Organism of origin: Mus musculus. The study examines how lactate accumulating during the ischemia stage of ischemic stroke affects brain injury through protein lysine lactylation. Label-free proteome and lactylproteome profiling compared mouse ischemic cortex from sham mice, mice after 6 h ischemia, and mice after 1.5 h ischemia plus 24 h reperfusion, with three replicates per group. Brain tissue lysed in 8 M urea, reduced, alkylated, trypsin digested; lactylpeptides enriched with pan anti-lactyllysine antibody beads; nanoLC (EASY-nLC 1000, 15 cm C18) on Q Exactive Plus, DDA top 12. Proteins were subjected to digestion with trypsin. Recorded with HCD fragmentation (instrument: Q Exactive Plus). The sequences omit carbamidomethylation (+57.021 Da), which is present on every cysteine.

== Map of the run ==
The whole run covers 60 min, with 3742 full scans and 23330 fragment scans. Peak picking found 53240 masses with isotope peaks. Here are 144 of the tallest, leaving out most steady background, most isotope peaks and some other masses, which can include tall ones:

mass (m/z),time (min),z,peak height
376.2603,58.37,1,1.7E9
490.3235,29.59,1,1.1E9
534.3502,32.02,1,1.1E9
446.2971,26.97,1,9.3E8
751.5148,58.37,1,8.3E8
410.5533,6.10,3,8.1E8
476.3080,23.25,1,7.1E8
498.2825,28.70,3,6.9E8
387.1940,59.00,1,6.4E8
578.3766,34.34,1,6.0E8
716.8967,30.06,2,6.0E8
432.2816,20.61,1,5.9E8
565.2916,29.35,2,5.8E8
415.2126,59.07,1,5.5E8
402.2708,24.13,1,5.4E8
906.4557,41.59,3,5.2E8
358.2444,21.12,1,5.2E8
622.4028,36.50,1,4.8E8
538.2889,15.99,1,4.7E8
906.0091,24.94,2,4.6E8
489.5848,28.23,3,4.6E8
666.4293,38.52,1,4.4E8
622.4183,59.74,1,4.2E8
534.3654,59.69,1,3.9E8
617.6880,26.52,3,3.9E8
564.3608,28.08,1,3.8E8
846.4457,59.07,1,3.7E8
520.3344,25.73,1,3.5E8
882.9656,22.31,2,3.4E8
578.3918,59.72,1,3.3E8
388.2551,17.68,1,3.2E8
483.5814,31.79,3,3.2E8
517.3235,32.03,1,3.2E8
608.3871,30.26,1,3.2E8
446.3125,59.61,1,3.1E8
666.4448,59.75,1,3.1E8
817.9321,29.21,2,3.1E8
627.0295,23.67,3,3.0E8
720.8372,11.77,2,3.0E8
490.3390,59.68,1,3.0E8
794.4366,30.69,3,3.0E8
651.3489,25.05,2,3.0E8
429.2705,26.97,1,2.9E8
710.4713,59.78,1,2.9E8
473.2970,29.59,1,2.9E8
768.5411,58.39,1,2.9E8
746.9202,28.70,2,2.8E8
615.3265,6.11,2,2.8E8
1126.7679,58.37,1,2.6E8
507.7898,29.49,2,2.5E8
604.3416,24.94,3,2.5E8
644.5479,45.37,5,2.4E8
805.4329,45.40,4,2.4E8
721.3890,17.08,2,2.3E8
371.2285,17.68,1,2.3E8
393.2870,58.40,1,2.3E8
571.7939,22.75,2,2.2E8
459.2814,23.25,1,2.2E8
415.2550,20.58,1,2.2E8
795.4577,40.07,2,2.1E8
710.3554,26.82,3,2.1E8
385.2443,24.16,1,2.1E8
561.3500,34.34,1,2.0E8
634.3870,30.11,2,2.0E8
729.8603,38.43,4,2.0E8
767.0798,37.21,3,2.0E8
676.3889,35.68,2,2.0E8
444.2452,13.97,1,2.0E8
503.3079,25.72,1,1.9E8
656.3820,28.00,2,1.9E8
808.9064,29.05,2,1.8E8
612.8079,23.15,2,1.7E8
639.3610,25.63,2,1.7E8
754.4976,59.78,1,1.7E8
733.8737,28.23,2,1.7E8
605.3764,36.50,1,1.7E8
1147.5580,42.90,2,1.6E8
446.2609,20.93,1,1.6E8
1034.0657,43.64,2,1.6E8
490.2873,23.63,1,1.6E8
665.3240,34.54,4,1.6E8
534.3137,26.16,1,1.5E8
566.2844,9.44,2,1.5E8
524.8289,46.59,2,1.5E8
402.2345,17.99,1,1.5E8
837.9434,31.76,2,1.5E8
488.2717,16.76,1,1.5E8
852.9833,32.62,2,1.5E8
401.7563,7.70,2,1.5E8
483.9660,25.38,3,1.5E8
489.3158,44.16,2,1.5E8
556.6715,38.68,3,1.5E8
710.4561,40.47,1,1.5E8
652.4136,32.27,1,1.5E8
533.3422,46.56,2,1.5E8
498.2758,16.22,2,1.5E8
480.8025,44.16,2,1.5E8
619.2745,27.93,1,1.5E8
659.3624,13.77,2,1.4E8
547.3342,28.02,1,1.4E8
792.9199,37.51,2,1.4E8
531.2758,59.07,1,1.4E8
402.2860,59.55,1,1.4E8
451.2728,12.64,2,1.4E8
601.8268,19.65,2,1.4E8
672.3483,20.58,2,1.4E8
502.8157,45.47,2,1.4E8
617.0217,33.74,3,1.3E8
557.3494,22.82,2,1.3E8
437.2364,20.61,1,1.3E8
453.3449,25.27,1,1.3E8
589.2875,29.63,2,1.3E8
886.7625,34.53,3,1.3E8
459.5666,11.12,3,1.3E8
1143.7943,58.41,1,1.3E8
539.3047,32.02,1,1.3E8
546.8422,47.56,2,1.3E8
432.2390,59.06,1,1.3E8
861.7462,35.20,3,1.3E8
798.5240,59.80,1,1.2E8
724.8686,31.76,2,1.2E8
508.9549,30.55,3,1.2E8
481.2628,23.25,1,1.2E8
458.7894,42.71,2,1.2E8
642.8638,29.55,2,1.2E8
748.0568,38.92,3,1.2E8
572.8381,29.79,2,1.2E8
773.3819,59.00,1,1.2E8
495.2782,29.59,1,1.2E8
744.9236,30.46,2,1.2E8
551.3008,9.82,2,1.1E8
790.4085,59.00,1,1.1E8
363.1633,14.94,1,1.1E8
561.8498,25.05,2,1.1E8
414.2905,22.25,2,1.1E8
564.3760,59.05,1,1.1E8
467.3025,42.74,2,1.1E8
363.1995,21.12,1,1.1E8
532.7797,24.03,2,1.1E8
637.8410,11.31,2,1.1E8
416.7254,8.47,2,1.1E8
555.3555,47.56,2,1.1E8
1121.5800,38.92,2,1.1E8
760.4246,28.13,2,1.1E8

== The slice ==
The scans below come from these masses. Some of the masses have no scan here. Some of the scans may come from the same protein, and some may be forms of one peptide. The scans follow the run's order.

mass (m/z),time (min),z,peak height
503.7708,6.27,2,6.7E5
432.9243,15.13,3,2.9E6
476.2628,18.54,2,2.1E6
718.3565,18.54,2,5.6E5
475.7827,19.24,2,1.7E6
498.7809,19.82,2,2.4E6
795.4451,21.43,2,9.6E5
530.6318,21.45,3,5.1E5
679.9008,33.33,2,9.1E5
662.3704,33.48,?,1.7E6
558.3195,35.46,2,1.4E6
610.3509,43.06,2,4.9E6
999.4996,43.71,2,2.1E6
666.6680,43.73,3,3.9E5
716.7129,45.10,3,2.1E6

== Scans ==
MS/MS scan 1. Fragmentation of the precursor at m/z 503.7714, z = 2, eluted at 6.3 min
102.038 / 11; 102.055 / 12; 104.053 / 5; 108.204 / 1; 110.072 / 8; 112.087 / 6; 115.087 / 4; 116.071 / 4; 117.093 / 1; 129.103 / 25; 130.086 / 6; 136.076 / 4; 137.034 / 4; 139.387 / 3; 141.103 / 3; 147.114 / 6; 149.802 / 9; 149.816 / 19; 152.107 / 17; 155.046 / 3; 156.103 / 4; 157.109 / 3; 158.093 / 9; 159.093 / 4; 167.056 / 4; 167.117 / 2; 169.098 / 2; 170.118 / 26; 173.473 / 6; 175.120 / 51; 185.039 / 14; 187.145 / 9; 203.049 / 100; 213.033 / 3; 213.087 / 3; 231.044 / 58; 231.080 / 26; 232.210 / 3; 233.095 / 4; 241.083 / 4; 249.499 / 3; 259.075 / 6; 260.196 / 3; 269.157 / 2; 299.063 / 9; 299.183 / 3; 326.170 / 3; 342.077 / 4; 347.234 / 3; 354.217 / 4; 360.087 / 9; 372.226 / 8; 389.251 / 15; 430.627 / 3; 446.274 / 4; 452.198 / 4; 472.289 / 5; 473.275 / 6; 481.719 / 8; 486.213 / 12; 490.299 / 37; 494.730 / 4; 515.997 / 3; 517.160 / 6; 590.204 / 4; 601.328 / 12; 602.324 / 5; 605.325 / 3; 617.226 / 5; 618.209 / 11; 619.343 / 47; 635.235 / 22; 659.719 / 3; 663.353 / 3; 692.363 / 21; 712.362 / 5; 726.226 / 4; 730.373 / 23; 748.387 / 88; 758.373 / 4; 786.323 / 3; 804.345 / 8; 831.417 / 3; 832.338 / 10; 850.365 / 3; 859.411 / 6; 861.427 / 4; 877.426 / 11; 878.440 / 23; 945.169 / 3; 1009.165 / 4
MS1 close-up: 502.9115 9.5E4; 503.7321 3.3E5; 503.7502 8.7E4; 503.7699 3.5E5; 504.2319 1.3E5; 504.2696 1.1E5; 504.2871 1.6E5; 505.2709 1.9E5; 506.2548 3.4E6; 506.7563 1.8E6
Top hit: KWSSEK[hydroxyisobutyryl]R (0.40)
Fragment annotation:
- y1 +R, 175.120
- y2 +K[hydroxyisobutyryl], 389.251
- y4 +SE, 605.325
- y5 +S, 692.363
- y6 +W, 878.440
- y1-H2O, 157.109
- y1-NH3, 158.093
- y2-NH3, 372.226
- imm E, 102.055
- imm R-NH3, 112.087
- imm W, 159.093

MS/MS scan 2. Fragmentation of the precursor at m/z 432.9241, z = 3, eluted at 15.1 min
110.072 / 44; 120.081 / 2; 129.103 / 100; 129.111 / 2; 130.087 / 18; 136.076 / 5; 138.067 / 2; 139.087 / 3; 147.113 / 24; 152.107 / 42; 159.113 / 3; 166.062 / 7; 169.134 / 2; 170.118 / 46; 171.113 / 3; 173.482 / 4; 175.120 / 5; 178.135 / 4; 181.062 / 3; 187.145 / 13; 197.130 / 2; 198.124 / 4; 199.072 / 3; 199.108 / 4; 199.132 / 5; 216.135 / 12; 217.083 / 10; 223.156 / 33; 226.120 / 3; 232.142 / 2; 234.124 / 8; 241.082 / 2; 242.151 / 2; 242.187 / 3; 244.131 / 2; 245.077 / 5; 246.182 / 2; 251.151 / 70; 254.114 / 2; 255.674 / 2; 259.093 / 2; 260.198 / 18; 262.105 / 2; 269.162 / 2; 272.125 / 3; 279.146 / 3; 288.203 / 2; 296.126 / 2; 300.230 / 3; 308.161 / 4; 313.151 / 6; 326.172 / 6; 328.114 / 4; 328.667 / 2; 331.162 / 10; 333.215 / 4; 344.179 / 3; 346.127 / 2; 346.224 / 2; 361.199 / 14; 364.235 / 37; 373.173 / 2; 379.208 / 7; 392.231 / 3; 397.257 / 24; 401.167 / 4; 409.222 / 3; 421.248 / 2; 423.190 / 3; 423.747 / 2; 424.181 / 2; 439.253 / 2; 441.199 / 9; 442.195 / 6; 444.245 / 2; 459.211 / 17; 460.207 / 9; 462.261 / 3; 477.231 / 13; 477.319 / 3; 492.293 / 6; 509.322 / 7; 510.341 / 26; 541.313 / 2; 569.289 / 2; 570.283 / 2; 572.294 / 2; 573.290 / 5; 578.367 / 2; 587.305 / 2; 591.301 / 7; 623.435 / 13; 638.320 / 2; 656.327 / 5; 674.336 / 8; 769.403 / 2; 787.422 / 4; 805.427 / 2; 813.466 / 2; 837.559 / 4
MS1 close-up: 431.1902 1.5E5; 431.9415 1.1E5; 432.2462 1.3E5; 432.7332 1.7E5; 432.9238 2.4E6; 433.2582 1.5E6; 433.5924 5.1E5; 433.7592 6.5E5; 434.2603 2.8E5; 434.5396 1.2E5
Top hit: SKDEK[hydroxyisobutyryl]ILHIK (0.90)
Fragment annotation:
- y1 +K, 147.113
- y2 +I, 260.198
- y3 +H, 397.257
- y3^2, 199.132
- y4 +L, 510.341
- y4^2, 255.674
- y6 +K[hydroxyisobutyryl]I, 837.559
- y8^2 +DE, 541.313
- b2 +SK, 216.135
- b3 +D, 331.162
- b4 +E, 460.207
- b5 +K[hydroxyisobutyryl], 674.336
- b6 +I, 787.422
- y1-H2O, 129.103
- y1-NH3, 130.087
- y2-H2O, 242.187
- b2-H2O, 198.124
- b2-NH3, 199.108
- b3-H2O, 313.151
- b4-H2O, 442.195
- b5-H2O, 656.327
- b5-H2O^2, 328.667
- internal ILH, 364.235
- internal KDE, 373.173
- internal DEK[hydroxyisobutyryl]-H2O, 441.199
- internal DEK[hydroxyisobutyryl], 459.211
- internal ILHI, 477.319
- internal DEK[hydroxyisobutyryl]I, 572.294
- internal K[hydroxyisobutyryl]ILH, 578.367
- internal KDEK[hydroxyisobutyryl], 587.305
- imm H, 110.072

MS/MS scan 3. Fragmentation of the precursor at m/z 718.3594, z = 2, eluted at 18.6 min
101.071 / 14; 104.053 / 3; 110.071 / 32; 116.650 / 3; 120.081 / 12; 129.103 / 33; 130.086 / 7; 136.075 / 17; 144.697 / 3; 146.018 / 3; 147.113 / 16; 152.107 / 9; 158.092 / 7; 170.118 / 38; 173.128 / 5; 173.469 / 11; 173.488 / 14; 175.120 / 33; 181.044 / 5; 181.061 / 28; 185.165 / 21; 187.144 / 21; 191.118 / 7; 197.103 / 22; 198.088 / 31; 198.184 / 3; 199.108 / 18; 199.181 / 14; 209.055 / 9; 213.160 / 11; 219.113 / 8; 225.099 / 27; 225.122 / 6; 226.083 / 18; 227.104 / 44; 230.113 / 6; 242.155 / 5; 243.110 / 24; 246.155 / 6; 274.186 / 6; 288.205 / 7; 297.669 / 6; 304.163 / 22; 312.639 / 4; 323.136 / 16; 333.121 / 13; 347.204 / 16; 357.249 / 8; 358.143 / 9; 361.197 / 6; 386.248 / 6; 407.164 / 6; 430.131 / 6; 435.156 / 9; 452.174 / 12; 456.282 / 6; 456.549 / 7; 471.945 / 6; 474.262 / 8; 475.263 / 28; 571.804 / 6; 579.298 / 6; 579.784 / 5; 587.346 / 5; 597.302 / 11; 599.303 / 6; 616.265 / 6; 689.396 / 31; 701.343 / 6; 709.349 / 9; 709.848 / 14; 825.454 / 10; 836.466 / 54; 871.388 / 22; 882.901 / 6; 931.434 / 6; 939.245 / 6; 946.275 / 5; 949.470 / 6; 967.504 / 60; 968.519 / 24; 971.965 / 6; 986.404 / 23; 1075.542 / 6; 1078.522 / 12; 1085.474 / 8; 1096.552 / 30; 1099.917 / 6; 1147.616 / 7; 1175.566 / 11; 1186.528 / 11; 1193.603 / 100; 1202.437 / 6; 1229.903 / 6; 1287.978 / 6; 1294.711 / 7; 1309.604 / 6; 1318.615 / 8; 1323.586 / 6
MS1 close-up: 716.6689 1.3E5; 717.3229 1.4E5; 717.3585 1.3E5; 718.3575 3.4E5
Top hit: QNPEMFK[hydroxyisobutyryl]QTAR (0.90)
Fragment annotation:
- y1 +R, 175.120
- y2 +A, 246.155
- y3 +T, 347.204
- y4 +Q, 475.263
- y5 +K[hydroxyisobutyryl], 689.396
- y6 +F, 836.466
- y7 +M, 967.504
- y8 +E, 1096.552
- y9 +P, 1193.603
- y9^2, 597.302
- b2 +QN, 243.110
- y1-NH3, 158.092
- y8-H2O, 1078.522
- b2-H2O, 225.099
- b2-NH3, 226.083
- b3-NH3, 323.136
- b4-NH3, 452.174
- a1, 101.071
- p-H2O^2, 709.349
- p-NH3^2, 709.848
- internal PE-CO, 199.108
- internal PE, 227.104
- internal QT, 230.113
- internal PEM, 358.143
- imm M, 104.053
- imm F, 120.081

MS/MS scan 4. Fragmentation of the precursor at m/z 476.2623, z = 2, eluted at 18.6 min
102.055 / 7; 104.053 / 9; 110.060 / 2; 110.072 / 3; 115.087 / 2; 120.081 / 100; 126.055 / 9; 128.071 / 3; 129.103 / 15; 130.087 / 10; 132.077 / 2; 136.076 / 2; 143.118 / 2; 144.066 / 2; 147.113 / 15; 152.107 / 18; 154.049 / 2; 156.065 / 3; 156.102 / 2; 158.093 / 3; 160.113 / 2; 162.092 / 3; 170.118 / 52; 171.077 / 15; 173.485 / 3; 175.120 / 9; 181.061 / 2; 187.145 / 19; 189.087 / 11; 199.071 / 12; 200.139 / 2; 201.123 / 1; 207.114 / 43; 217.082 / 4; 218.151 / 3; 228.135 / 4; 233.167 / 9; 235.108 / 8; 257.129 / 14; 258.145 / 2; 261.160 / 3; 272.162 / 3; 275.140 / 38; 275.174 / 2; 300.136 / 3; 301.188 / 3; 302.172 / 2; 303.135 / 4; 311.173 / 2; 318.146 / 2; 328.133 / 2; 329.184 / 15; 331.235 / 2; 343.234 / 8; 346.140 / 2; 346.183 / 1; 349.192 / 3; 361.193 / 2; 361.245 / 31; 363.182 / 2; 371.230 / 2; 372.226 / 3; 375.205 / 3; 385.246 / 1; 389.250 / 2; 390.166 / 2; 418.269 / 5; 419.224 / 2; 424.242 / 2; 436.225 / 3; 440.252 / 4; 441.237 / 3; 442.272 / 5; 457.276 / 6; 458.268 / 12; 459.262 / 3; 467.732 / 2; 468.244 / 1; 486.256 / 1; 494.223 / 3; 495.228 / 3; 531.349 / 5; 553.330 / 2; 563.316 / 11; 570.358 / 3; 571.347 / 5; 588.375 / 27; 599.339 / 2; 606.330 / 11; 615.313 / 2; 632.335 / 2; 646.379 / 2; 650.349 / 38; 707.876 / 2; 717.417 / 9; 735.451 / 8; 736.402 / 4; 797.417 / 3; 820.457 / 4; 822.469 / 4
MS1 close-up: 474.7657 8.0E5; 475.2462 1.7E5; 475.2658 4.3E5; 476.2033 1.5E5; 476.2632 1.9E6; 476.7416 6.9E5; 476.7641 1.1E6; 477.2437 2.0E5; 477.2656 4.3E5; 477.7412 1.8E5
Top hit: SFADIGK[hydroxyisobutyryl]K (0.75)
Fragment annotation:
- y1 +K, 147.113
- y2 +K[hydroxyisobutyryl], 361.245
- y3 +G, 418.269
- y4 +I, 531.349
- y5 +D, 646.379
- y6 +A, 717.417
- b2 +SF, 235.108
- y1-H2O, 129.103
- y1-NH3, 130.087
- y2-H2O, 343.234
- a2, 207.114
- internal IGK[hydroxyisobutyryl], 385.246
- imm F, 120.081

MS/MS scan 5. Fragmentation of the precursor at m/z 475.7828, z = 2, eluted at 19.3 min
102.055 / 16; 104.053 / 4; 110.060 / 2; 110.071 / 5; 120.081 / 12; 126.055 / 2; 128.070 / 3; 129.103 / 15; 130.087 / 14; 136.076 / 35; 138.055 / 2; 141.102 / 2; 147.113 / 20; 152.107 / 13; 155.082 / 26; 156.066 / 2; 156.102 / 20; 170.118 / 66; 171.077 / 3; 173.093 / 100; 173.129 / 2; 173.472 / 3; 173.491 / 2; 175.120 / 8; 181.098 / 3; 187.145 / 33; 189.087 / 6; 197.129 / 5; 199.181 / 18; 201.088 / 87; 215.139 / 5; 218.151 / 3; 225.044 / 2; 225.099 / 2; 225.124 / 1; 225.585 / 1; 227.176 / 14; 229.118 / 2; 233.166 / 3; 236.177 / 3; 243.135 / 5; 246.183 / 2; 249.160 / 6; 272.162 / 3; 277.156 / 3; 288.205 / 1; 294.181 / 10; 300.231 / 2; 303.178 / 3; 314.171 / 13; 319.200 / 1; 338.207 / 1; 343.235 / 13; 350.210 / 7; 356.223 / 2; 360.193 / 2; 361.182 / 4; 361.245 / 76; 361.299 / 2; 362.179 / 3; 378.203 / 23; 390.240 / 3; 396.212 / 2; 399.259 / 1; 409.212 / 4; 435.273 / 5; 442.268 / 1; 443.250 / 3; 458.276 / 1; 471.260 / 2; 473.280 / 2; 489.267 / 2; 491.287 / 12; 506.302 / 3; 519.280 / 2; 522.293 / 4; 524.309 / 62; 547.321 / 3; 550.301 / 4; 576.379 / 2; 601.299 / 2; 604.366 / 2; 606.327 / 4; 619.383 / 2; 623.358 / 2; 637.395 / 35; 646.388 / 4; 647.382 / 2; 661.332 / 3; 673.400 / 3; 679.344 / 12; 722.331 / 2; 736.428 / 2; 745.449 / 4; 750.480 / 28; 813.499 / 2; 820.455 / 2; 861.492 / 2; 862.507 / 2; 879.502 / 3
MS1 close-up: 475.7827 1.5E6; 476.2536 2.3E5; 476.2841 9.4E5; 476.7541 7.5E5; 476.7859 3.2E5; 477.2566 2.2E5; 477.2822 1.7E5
Top hit: AELLYK[hydroxyisobutyryl]K (0.90)
Fragment annotation:
- y1 +K, 147.113
- y2 +K[hydroxyisobutyryl], 361.245
- y3 +Y, 524.309
- y4 +L, 637.395
- y4^2, 319.200
- y5 +L, 750.480
- b2 +AE, 201.088
- b3 +L, 314.171
- y1-H2O, 129.103
- y1-NH3, 130.087
- y2-H2O, 343.235
- y3-H2O, 506.302
- y4-H2O, 619.383
- a2, 173.093
- internal LL-CO, 199.181
- internal EL-CO, 215.139
- internal EL-H2O, 225.124
- internal LL, 227.176
- internal EL, 243.135
- internal LY-CO, 249.160
- internal LY, 277.156
- internal YK[hydroxyisobutyryl]-CO, 350.210
- internal YK[hydroxyisobutyryl], 378.203
- internal LLY, 390.240
- internal LYK[hydroxyisobutyryl], 491.287
- internal ELLY, 519.280
- imm E, 102.055
- imm Y, 136.076

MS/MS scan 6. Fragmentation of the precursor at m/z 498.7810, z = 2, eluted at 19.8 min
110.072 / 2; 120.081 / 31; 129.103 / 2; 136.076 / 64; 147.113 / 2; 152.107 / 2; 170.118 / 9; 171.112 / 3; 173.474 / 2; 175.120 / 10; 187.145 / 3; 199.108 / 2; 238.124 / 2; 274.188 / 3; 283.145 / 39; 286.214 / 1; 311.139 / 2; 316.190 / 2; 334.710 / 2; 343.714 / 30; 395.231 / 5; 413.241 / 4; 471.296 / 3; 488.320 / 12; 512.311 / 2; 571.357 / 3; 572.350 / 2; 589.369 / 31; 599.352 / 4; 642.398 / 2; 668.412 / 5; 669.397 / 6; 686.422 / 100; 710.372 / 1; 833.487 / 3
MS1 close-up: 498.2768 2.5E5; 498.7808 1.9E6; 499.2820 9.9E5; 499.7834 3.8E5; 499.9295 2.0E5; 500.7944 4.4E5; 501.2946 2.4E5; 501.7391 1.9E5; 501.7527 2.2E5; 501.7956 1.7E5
Top hit: YFPTK[hydroxyisobutyryl]VR (0.90)
Fragment annotation:
- y1 +R, 175.120
- y2 +V, 274.188
- y3 +K[hydroxyisobutyryl], 488.320
- y4 +T, 589.369
- y5 +P, 686.422
- y5^2, 343.714
- y6 +F, 833.487
- b2 +YF, 311.139
- y3-NH3, 471.296
- y4-H2O, 571.357
- y5-H2O, 668.412
- y5-NH3, 669.397
- y5-H2O^2, 334.710
- a2, 283.145
- internal PT-CO, 171.112
- internal PT, 199.108
- internal TK[hydroxyisobutyryl], 316.190
- internal PTK[hydroxyisobutyryl]-H2O, 395.231
- internal PTK[hydroxyisobutyryl], 413.241
- internal PTK[hydroxyisobutyryl]V, 512.311
- imm F, 120.081
- imm Y, 136.076

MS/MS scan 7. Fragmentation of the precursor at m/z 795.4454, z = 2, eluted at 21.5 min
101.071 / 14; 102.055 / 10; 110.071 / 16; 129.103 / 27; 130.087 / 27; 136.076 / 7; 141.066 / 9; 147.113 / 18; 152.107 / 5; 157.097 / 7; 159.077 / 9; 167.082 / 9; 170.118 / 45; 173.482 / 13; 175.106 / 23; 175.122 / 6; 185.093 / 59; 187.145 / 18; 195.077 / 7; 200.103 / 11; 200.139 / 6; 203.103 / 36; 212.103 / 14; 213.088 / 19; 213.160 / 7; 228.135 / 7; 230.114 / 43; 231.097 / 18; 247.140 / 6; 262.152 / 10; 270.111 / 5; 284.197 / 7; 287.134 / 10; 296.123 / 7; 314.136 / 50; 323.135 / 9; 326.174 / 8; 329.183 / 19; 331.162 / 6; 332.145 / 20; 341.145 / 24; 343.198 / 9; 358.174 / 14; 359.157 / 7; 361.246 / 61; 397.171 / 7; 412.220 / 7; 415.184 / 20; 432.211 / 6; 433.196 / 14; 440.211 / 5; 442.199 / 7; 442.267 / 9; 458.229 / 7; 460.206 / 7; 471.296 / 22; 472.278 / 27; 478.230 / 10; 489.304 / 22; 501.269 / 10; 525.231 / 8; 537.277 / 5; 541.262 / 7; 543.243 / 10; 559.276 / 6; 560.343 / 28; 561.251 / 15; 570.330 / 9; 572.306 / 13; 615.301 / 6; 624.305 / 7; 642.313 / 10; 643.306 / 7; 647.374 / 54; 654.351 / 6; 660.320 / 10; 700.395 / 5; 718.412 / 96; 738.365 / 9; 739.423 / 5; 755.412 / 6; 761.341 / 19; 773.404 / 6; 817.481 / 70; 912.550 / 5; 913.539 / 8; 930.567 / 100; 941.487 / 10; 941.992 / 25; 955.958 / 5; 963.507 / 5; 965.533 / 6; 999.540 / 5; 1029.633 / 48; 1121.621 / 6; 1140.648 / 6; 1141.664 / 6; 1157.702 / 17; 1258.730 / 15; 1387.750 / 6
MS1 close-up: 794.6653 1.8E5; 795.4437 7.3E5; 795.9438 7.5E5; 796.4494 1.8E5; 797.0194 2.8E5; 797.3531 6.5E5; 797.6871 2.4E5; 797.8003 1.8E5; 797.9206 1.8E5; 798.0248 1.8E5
Top hit: TTETQVLVASAQK[hydroxyisobutyryl]K (0.90)
Fragment annotation:
- y1 +K, 147.113
- y2 +K[hydroxyisobutyryl], 361.246
- y3 +Q, 489.304
- y4 +A, 560.343
- y5 +S, 647.374
- y6 +A, 718.412
- y7 +V, 817.481
- y8 +L, 930.567
- y9 +V, 1029.633
- y10 +Q, 1157.702
- y11 +T, 1258.730
- b2 +TT, 203.103
- b3 +E, 332.145
- b4 +T, 433.196
- b5 +Q, 561.251
- b6 +V, 660.320
- b7 +L, 773.404
- y1-H2O, 129.103
- y1-NH3, 130.087
- y3-H2O, 471.296
- y3-NH3, 472.278
- y6-H2O, 700.395
- y8-H2O, 912.550
- y8-NH3, 913.539
- b2-H2O, 185.093
- b3-H2O, 314.136
- b4-H2O, 415.184
- b5-H2O, 543.243
- b6-H2O, 642.313
- a2, 175.106
- internal AS-H2O, 141.066
- internal AS, 159.077
- internal AQ, 200.103
- internal QV-CO, 200.139
- internal TQ-H2O, 212.103
- internal TE-H2O, 213.088
- internal VL, 213.160
- internal QV, 228.135
- internal TQ, 230.114
- internal TE, 231.097
- internal LVA, 284.197
- internal SAQ, 287.134
- internal TQV, 329.183
- internal ETQ-H2O, 341.145
- internal QK[hydroxyisobutyryl], 343.198
- internal ASAQ, 358.174
- internal ETQ, 359.157
- internal TQVL, 442.267
- internal ETQV, 458.229
- internal TETQ, 460.206
- internal SAQK[hydroxyisobutyryl], 501.269
- imm Q, 101.071
- imm E, 102.055

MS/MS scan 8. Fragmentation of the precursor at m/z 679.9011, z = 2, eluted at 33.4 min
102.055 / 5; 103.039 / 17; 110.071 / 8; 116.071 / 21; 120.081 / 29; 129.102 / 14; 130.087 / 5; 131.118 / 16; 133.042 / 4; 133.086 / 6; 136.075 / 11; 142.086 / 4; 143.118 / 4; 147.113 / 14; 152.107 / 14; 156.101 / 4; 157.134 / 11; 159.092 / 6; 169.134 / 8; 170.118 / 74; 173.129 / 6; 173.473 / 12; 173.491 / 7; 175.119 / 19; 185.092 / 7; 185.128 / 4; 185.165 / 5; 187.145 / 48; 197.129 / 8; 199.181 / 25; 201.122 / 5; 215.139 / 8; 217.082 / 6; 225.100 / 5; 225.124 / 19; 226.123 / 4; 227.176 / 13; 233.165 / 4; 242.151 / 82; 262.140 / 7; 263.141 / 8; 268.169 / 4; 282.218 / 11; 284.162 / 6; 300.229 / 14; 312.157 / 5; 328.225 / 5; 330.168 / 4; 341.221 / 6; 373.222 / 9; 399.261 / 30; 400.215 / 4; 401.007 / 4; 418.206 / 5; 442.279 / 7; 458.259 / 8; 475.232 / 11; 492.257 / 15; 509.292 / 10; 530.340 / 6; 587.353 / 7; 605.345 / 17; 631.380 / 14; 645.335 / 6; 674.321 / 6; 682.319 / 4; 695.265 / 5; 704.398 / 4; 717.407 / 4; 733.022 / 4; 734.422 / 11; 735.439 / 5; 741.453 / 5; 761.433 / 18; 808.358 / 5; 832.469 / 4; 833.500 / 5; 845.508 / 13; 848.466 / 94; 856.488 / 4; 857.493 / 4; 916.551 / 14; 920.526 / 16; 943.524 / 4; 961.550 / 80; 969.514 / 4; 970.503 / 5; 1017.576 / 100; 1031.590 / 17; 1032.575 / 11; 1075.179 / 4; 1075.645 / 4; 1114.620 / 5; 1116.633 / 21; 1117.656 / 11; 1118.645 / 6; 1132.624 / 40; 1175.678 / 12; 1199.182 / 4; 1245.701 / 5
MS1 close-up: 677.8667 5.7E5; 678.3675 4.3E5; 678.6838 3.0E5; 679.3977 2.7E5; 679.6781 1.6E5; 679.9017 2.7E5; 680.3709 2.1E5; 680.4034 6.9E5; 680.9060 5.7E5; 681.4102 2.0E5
Top hit: LQVPSVFK[hydroxyisobutyryl]PTR picked at isotope +1 (0.90)
Fragment annotation:
- y1 +R, 175.119
- y3 +PT, 373.222
- y4 +K[hydroxyisobutyryl], 587.353
- y5 +F, 734.422
- y6 +V, 833.500
- y7 +S, 920.526
- y8 +P, 1017.576
- y8^2, 509.292
- y9 +V, 1116.633
- b2 +LQ, 242.151
- b3 +V, 341.221
- b2-NH3, 225.124
- internal VPS, 284.162
- imm F, 120.081

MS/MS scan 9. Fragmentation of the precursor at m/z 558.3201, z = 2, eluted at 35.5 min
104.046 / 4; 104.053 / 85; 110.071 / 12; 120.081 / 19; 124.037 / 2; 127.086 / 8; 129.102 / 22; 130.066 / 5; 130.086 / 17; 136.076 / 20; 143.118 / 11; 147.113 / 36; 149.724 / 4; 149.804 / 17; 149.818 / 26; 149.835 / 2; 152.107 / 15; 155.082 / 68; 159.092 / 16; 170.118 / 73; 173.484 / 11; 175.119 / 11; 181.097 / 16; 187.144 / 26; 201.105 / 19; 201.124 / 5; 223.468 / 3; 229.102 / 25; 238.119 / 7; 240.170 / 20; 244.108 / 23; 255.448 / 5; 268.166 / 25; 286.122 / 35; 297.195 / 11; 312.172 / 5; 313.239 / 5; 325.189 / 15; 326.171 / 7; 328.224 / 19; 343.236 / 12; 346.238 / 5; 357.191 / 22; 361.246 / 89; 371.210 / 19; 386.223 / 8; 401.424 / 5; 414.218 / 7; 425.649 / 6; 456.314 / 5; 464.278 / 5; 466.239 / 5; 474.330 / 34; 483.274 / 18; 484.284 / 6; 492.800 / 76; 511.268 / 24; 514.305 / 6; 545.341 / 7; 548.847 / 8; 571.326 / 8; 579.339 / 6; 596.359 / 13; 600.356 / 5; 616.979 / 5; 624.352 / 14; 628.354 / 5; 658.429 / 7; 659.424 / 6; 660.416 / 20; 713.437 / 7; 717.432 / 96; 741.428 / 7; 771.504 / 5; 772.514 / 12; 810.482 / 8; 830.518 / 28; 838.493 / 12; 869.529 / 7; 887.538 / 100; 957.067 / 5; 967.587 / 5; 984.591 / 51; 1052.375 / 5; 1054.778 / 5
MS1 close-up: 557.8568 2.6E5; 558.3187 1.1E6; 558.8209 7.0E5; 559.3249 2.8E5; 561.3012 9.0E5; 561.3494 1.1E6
Top hit: MPGIGWLK[hydroxyisobutyryl]K (0.90)
Fragment annotation:
- y1 +K, 147.113
- y2 +K[hydroxyisobutyryl], 361.246
- y3 +L, 474.330
- y4 +W, 660.416
- y5 +G, 717.432
- y6 +I, 830.518
- y7 +G, 887.538
- y8 +P, 984.591
- y8^2, 492.800
- b2 +MP, 229.102
- b3 +G, 286.122
- y1-H2O, 129.102
- y1-NH3, 130.086
- y2-H2O, 343.236
- y8-NH3^2, 484.284
- a2, 201.105
- internal PG-CO, 127.086
- internal PG, 155.082
- internal GW, 244.108
- internal PGI, 268.166
- internal PGIG, 325.189
- internal LK[hydroxyisobutyryl], 328.224
- internal IGW, 357.191
- internal GIGW, 414.218
- internal PGIGW, 511.268
- internal WLK[hydroxyisobutyryl], 514.305
- internal GWLK[hydroxyisobutyryl], 571.326
- internal PGIGWL, 624.352
- imm M, 104.053
- imm W, 159.092

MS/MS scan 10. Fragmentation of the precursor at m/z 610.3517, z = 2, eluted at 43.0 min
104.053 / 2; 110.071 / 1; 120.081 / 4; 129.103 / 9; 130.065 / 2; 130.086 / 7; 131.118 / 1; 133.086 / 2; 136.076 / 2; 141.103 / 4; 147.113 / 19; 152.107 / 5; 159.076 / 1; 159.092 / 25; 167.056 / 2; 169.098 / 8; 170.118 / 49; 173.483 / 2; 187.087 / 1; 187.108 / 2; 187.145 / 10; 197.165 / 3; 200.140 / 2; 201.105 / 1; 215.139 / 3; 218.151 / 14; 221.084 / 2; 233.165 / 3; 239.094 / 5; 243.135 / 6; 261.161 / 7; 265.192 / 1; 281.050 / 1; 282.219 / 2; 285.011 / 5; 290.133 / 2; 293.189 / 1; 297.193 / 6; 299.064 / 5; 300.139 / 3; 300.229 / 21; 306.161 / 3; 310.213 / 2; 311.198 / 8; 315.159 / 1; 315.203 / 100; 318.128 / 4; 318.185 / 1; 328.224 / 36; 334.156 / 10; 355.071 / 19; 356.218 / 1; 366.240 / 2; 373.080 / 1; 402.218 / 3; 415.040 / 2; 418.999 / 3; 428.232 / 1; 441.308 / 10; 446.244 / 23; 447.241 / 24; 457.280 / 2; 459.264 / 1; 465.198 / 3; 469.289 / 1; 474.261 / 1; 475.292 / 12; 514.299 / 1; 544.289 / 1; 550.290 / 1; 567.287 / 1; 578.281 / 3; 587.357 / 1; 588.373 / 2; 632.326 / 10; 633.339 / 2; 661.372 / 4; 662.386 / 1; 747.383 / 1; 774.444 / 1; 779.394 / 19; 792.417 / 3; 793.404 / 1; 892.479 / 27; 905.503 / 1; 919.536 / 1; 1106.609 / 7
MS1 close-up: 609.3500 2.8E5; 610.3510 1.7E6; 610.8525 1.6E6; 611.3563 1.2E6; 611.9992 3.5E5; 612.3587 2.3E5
Top hit: IK[hydroxyisobutyryl]LFWMPAK (0.90)
Fragment annotation:
- y1 +K, 147.113
- y2 +A, 218.151
- y3 +P, 315.203
- y4 +M, 446.244
- y5 +W, 632.326
- y6 +F, 779.394
- y7 +L, 892.479
- y8 +K[hydroxyisobutyryl], 1106.609
- b2 +IK[hydroxyisobutyryl], 328.224
- b3 +L, 441.308
- b4 +F, 588.373
- b6 +WM, 905.503
- y1-H2O, 129.103
- y1-NH3, 130.086
- y2-H2O, 200.140
- y3-H2O, 297.193
- y4-H2O, 428.232
- b2-H2O, 310.213
- b2-NH3, 311.198
- a2, 300.229
- internal PA-CO, 141.103
- internal PA, 169.098
- internal LF-CO, 233.165
- internal LF, 261.161
- internal WM-CO, 290.133
- internal MPA, 300.139
- internal FW-CO, 306.161
- internal WM, 318.128
- internal FW, 334.156
- internal LFW, 447.241
- internal FWM, 465.198
- internal K[hydroxyisobutyryl]LF, 475.292
- internal LFWM, 578.281
- internal K[hydroxyisobutyryl]LFW, 661.372
- imm M, 104.053
- imm F, 120.081
- imm W, 159.092

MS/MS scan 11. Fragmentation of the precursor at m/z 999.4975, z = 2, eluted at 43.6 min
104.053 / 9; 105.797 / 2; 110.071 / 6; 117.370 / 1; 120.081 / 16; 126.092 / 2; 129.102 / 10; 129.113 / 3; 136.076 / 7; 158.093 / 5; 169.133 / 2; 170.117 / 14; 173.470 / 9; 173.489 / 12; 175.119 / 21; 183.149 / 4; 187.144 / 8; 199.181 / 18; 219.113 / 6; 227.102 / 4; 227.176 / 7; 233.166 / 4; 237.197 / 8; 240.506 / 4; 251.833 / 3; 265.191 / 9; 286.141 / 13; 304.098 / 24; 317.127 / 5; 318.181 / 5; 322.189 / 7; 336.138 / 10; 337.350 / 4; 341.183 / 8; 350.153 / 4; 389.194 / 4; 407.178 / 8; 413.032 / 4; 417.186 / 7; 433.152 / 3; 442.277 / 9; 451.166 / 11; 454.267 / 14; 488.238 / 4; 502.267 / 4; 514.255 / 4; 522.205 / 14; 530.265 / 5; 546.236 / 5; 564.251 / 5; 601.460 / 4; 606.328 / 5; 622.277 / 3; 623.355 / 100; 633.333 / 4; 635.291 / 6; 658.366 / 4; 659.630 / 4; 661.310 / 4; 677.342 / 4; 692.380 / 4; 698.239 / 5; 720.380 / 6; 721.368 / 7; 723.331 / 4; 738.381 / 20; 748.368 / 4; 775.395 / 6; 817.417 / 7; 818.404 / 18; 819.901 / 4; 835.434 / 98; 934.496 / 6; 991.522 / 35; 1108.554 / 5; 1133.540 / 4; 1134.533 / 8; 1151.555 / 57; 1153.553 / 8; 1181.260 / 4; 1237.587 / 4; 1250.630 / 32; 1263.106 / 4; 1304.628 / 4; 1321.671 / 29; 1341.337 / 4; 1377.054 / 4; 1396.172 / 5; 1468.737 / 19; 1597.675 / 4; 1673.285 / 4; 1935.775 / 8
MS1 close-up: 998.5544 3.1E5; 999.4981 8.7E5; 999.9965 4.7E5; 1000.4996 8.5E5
Top hit: ILDGMFAVCGVPDSK[hydroxyisobutyryl]FR (0.90)
Fragment annotation:
- y1 +R, 175.119
- y2 +F, 322.189
- y4 +SK[hydroxyisobutyryl], 623.355
- y5 +D, 738.381
- y6 +P, 835.434
- y7 +V, 934.496
- y8 +G, 991.522
- y9 +C, 1151.555
- y10 +V, 1250.630
- y11 +A, 1321.671
- y12 +F, 1468.737
- b2 +IL, 227.176
- b5 +DGM, 530.265
- b6 +F, 677.342
- b7 +A, 748.368
- y1-NH3, 158.093
- y4-NH3, 606.328
- y5-H2O, 720.380
- y6-H2O, 817.417
- y6-NH3, 818.404
- y9-H2O, 1133.540
- y9-NH3, 1134.533
- y11-NH3, 1304.628
- y14-H2O^2, 819.901
- a2, 199.181
- internal FA, 219.113
- internal LDG, 286.141
- internal DGM, 304.098
- internal VCG, 317.127
- internal FAV, 318.181
- internal GMF, 336.138
- internal MFA, 350.153
- internal GMFA, 407.178
- internal DGMF, 451.166
- internal PDSK[hydroxyisobutyryl], 514.255
- imm M, 104.053
- imm F, 120.081
- imm R, 129.113

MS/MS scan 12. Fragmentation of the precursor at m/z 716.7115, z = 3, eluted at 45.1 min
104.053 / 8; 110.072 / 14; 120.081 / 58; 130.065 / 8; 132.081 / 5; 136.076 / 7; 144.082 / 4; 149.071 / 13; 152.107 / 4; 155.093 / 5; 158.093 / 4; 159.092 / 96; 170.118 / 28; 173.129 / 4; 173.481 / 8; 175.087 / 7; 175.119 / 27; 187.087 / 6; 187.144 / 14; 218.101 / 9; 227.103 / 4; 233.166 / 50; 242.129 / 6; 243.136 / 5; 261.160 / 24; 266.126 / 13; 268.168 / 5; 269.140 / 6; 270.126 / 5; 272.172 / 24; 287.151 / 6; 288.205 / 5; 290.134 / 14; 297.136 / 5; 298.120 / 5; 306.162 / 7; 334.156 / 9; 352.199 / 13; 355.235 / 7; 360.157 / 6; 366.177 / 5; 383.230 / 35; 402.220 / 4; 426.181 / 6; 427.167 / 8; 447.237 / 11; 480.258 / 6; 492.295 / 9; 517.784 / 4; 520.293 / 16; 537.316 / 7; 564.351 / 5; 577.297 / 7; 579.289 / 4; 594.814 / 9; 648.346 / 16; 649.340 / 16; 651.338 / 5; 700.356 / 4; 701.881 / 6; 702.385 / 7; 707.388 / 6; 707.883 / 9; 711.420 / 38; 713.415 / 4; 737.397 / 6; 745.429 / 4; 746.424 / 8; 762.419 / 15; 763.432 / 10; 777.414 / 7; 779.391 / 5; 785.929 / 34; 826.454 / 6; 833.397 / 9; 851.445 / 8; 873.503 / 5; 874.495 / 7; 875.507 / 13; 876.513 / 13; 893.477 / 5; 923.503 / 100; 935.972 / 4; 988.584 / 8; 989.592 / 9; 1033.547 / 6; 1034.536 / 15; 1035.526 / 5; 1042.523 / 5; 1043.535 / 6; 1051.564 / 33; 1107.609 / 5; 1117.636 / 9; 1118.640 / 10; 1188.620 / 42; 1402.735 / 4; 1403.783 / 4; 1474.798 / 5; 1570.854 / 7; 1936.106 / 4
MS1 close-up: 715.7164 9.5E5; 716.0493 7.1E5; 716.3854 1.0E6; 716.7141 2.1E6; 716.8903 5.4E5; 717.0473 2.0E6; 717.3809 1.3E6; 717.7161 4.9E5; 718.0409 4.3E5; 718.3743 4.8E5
Top hit: LFWMPAK[hydroxyisobutyryl]HQPDFIYLR (0.90)
Fragment annotation:
- y1 +R, 175.119
- y2 +L, 288.205
- y4 +IY, 564.351
- y5 +F, 711.420
- y6 +D, 826.454
- y7 +P, 923.503
- y8 +Q, 1051.564
- y9 +H, 1188.620
- y9^2, 594.814
- y10 +K[hydroxyisobutyryl], 1402.735
- y10^2, 701.881
- y11^2 +A, 737.397
- y12 +P, 1570.854
- y12^2, 785.929
- y13^2 +M, 851.445
- b2 +LF, 261.160
- b3 +W, 447.237
- y1-NH3, 158.093
- y8-H2O, 1033.547
- y8-NH3, 1034.536
- y12-NH3^2, 777.414
- y14-NH3^2, 935.972
- a2, 233.166
- internal HQ, 266.126
- internal FW-CO, 306.162
- internal FW, 334.156
- internal K[hydroxyisobutyryl]H, 352.199
- internal PDF, 360.157
- internal PAK[hydroxyisobutyryl], 383.230
- internal K[hydroxyisobutyryl]HQ, 480.258
- internal PAK[hydroxyisobutyryl]H, 520.293
- internal PAK[hydroxyisobutyryl]HQ, 648.346
- imm M, 104.053
- imm H, 110.072
- imm F, 120.081
- imm Y, 136.076
- imm W, 159.092
- y10^2 iso1, 702.385

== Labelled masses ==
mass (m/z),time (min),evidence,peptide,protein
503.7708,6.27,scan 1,KWSSEK[hydroxyisobutyryl]R (only a guess),"Ogdh, if the peptide is right"
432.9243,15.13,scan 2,SKDEK[hydroxyisobutyryl]ILHIK,Ogdh
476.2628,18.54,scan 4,SFADIGK[hydroxyisobutyryl]K (uncertain),"Slc4a10 (or a close relative), if the peptide is right"
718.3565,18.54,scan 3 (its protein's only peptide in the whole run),QNPEMFK[hydroxyisobutyryl]QTAR,Ube2k (rests on one peptide)
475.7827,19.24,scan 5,AELLYK[hydroxyisobutyryl]K,Hars1
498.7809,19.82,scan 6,YFPTK[hydroxyisobutyryl]VR,Slc4a10 (or a close relative)
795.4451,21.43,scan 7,TTETQVLVASAQK[hydroxyisobutyryl]K,Hars1
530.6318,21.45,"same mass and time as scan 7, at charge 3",TTETQVLVASAQK[hydroxyisobutyryl]K,Hars1
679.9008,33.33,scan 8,LQVPSVFK[hydroxyisobutyryl]PTR picked at isotope +1,Slc4a10
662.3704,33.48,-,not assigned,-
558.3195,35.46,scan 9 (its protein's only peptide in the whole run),MPGIGWLK[hydroxyisobutyryl]K,Atcay (rests on one peptide)
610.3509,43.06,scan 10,IK[hydroxyisobutyryl]LFWMPAK,Slc4a10
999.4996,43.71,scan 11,ILDGMFAVCGVPDSK[hydroxyisobutyryl]FR,Hars1
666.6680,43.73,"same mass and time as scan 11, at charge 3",ILDGMFAVCGVPDSK[hydroxyisobutyryl]FR,Hars1
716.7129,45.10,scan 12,LFWMPAK[hydroxyisobutyryl]HQPDFIYLR,Slc4a10

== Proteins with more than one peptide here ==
- Scans 5, 7 and 11: 3 peptides of Histidine--tRNA ligase, cytoplasmic (Hars1, Q61035). These scans cover residues 216-232, 406-419 and 438-444 of its 509 residues.
- Scans 6, 8, 10 and 12: 4 peptides of Sodium-driven chloride bicarbonate exchanger (Slc4a10, Q5DTL9). These scans cover residues 751-757, 786-796 and 959-976 of its 1118 residues. 1 of the peptides could also come from a close relative. Scan 4 may belong here too.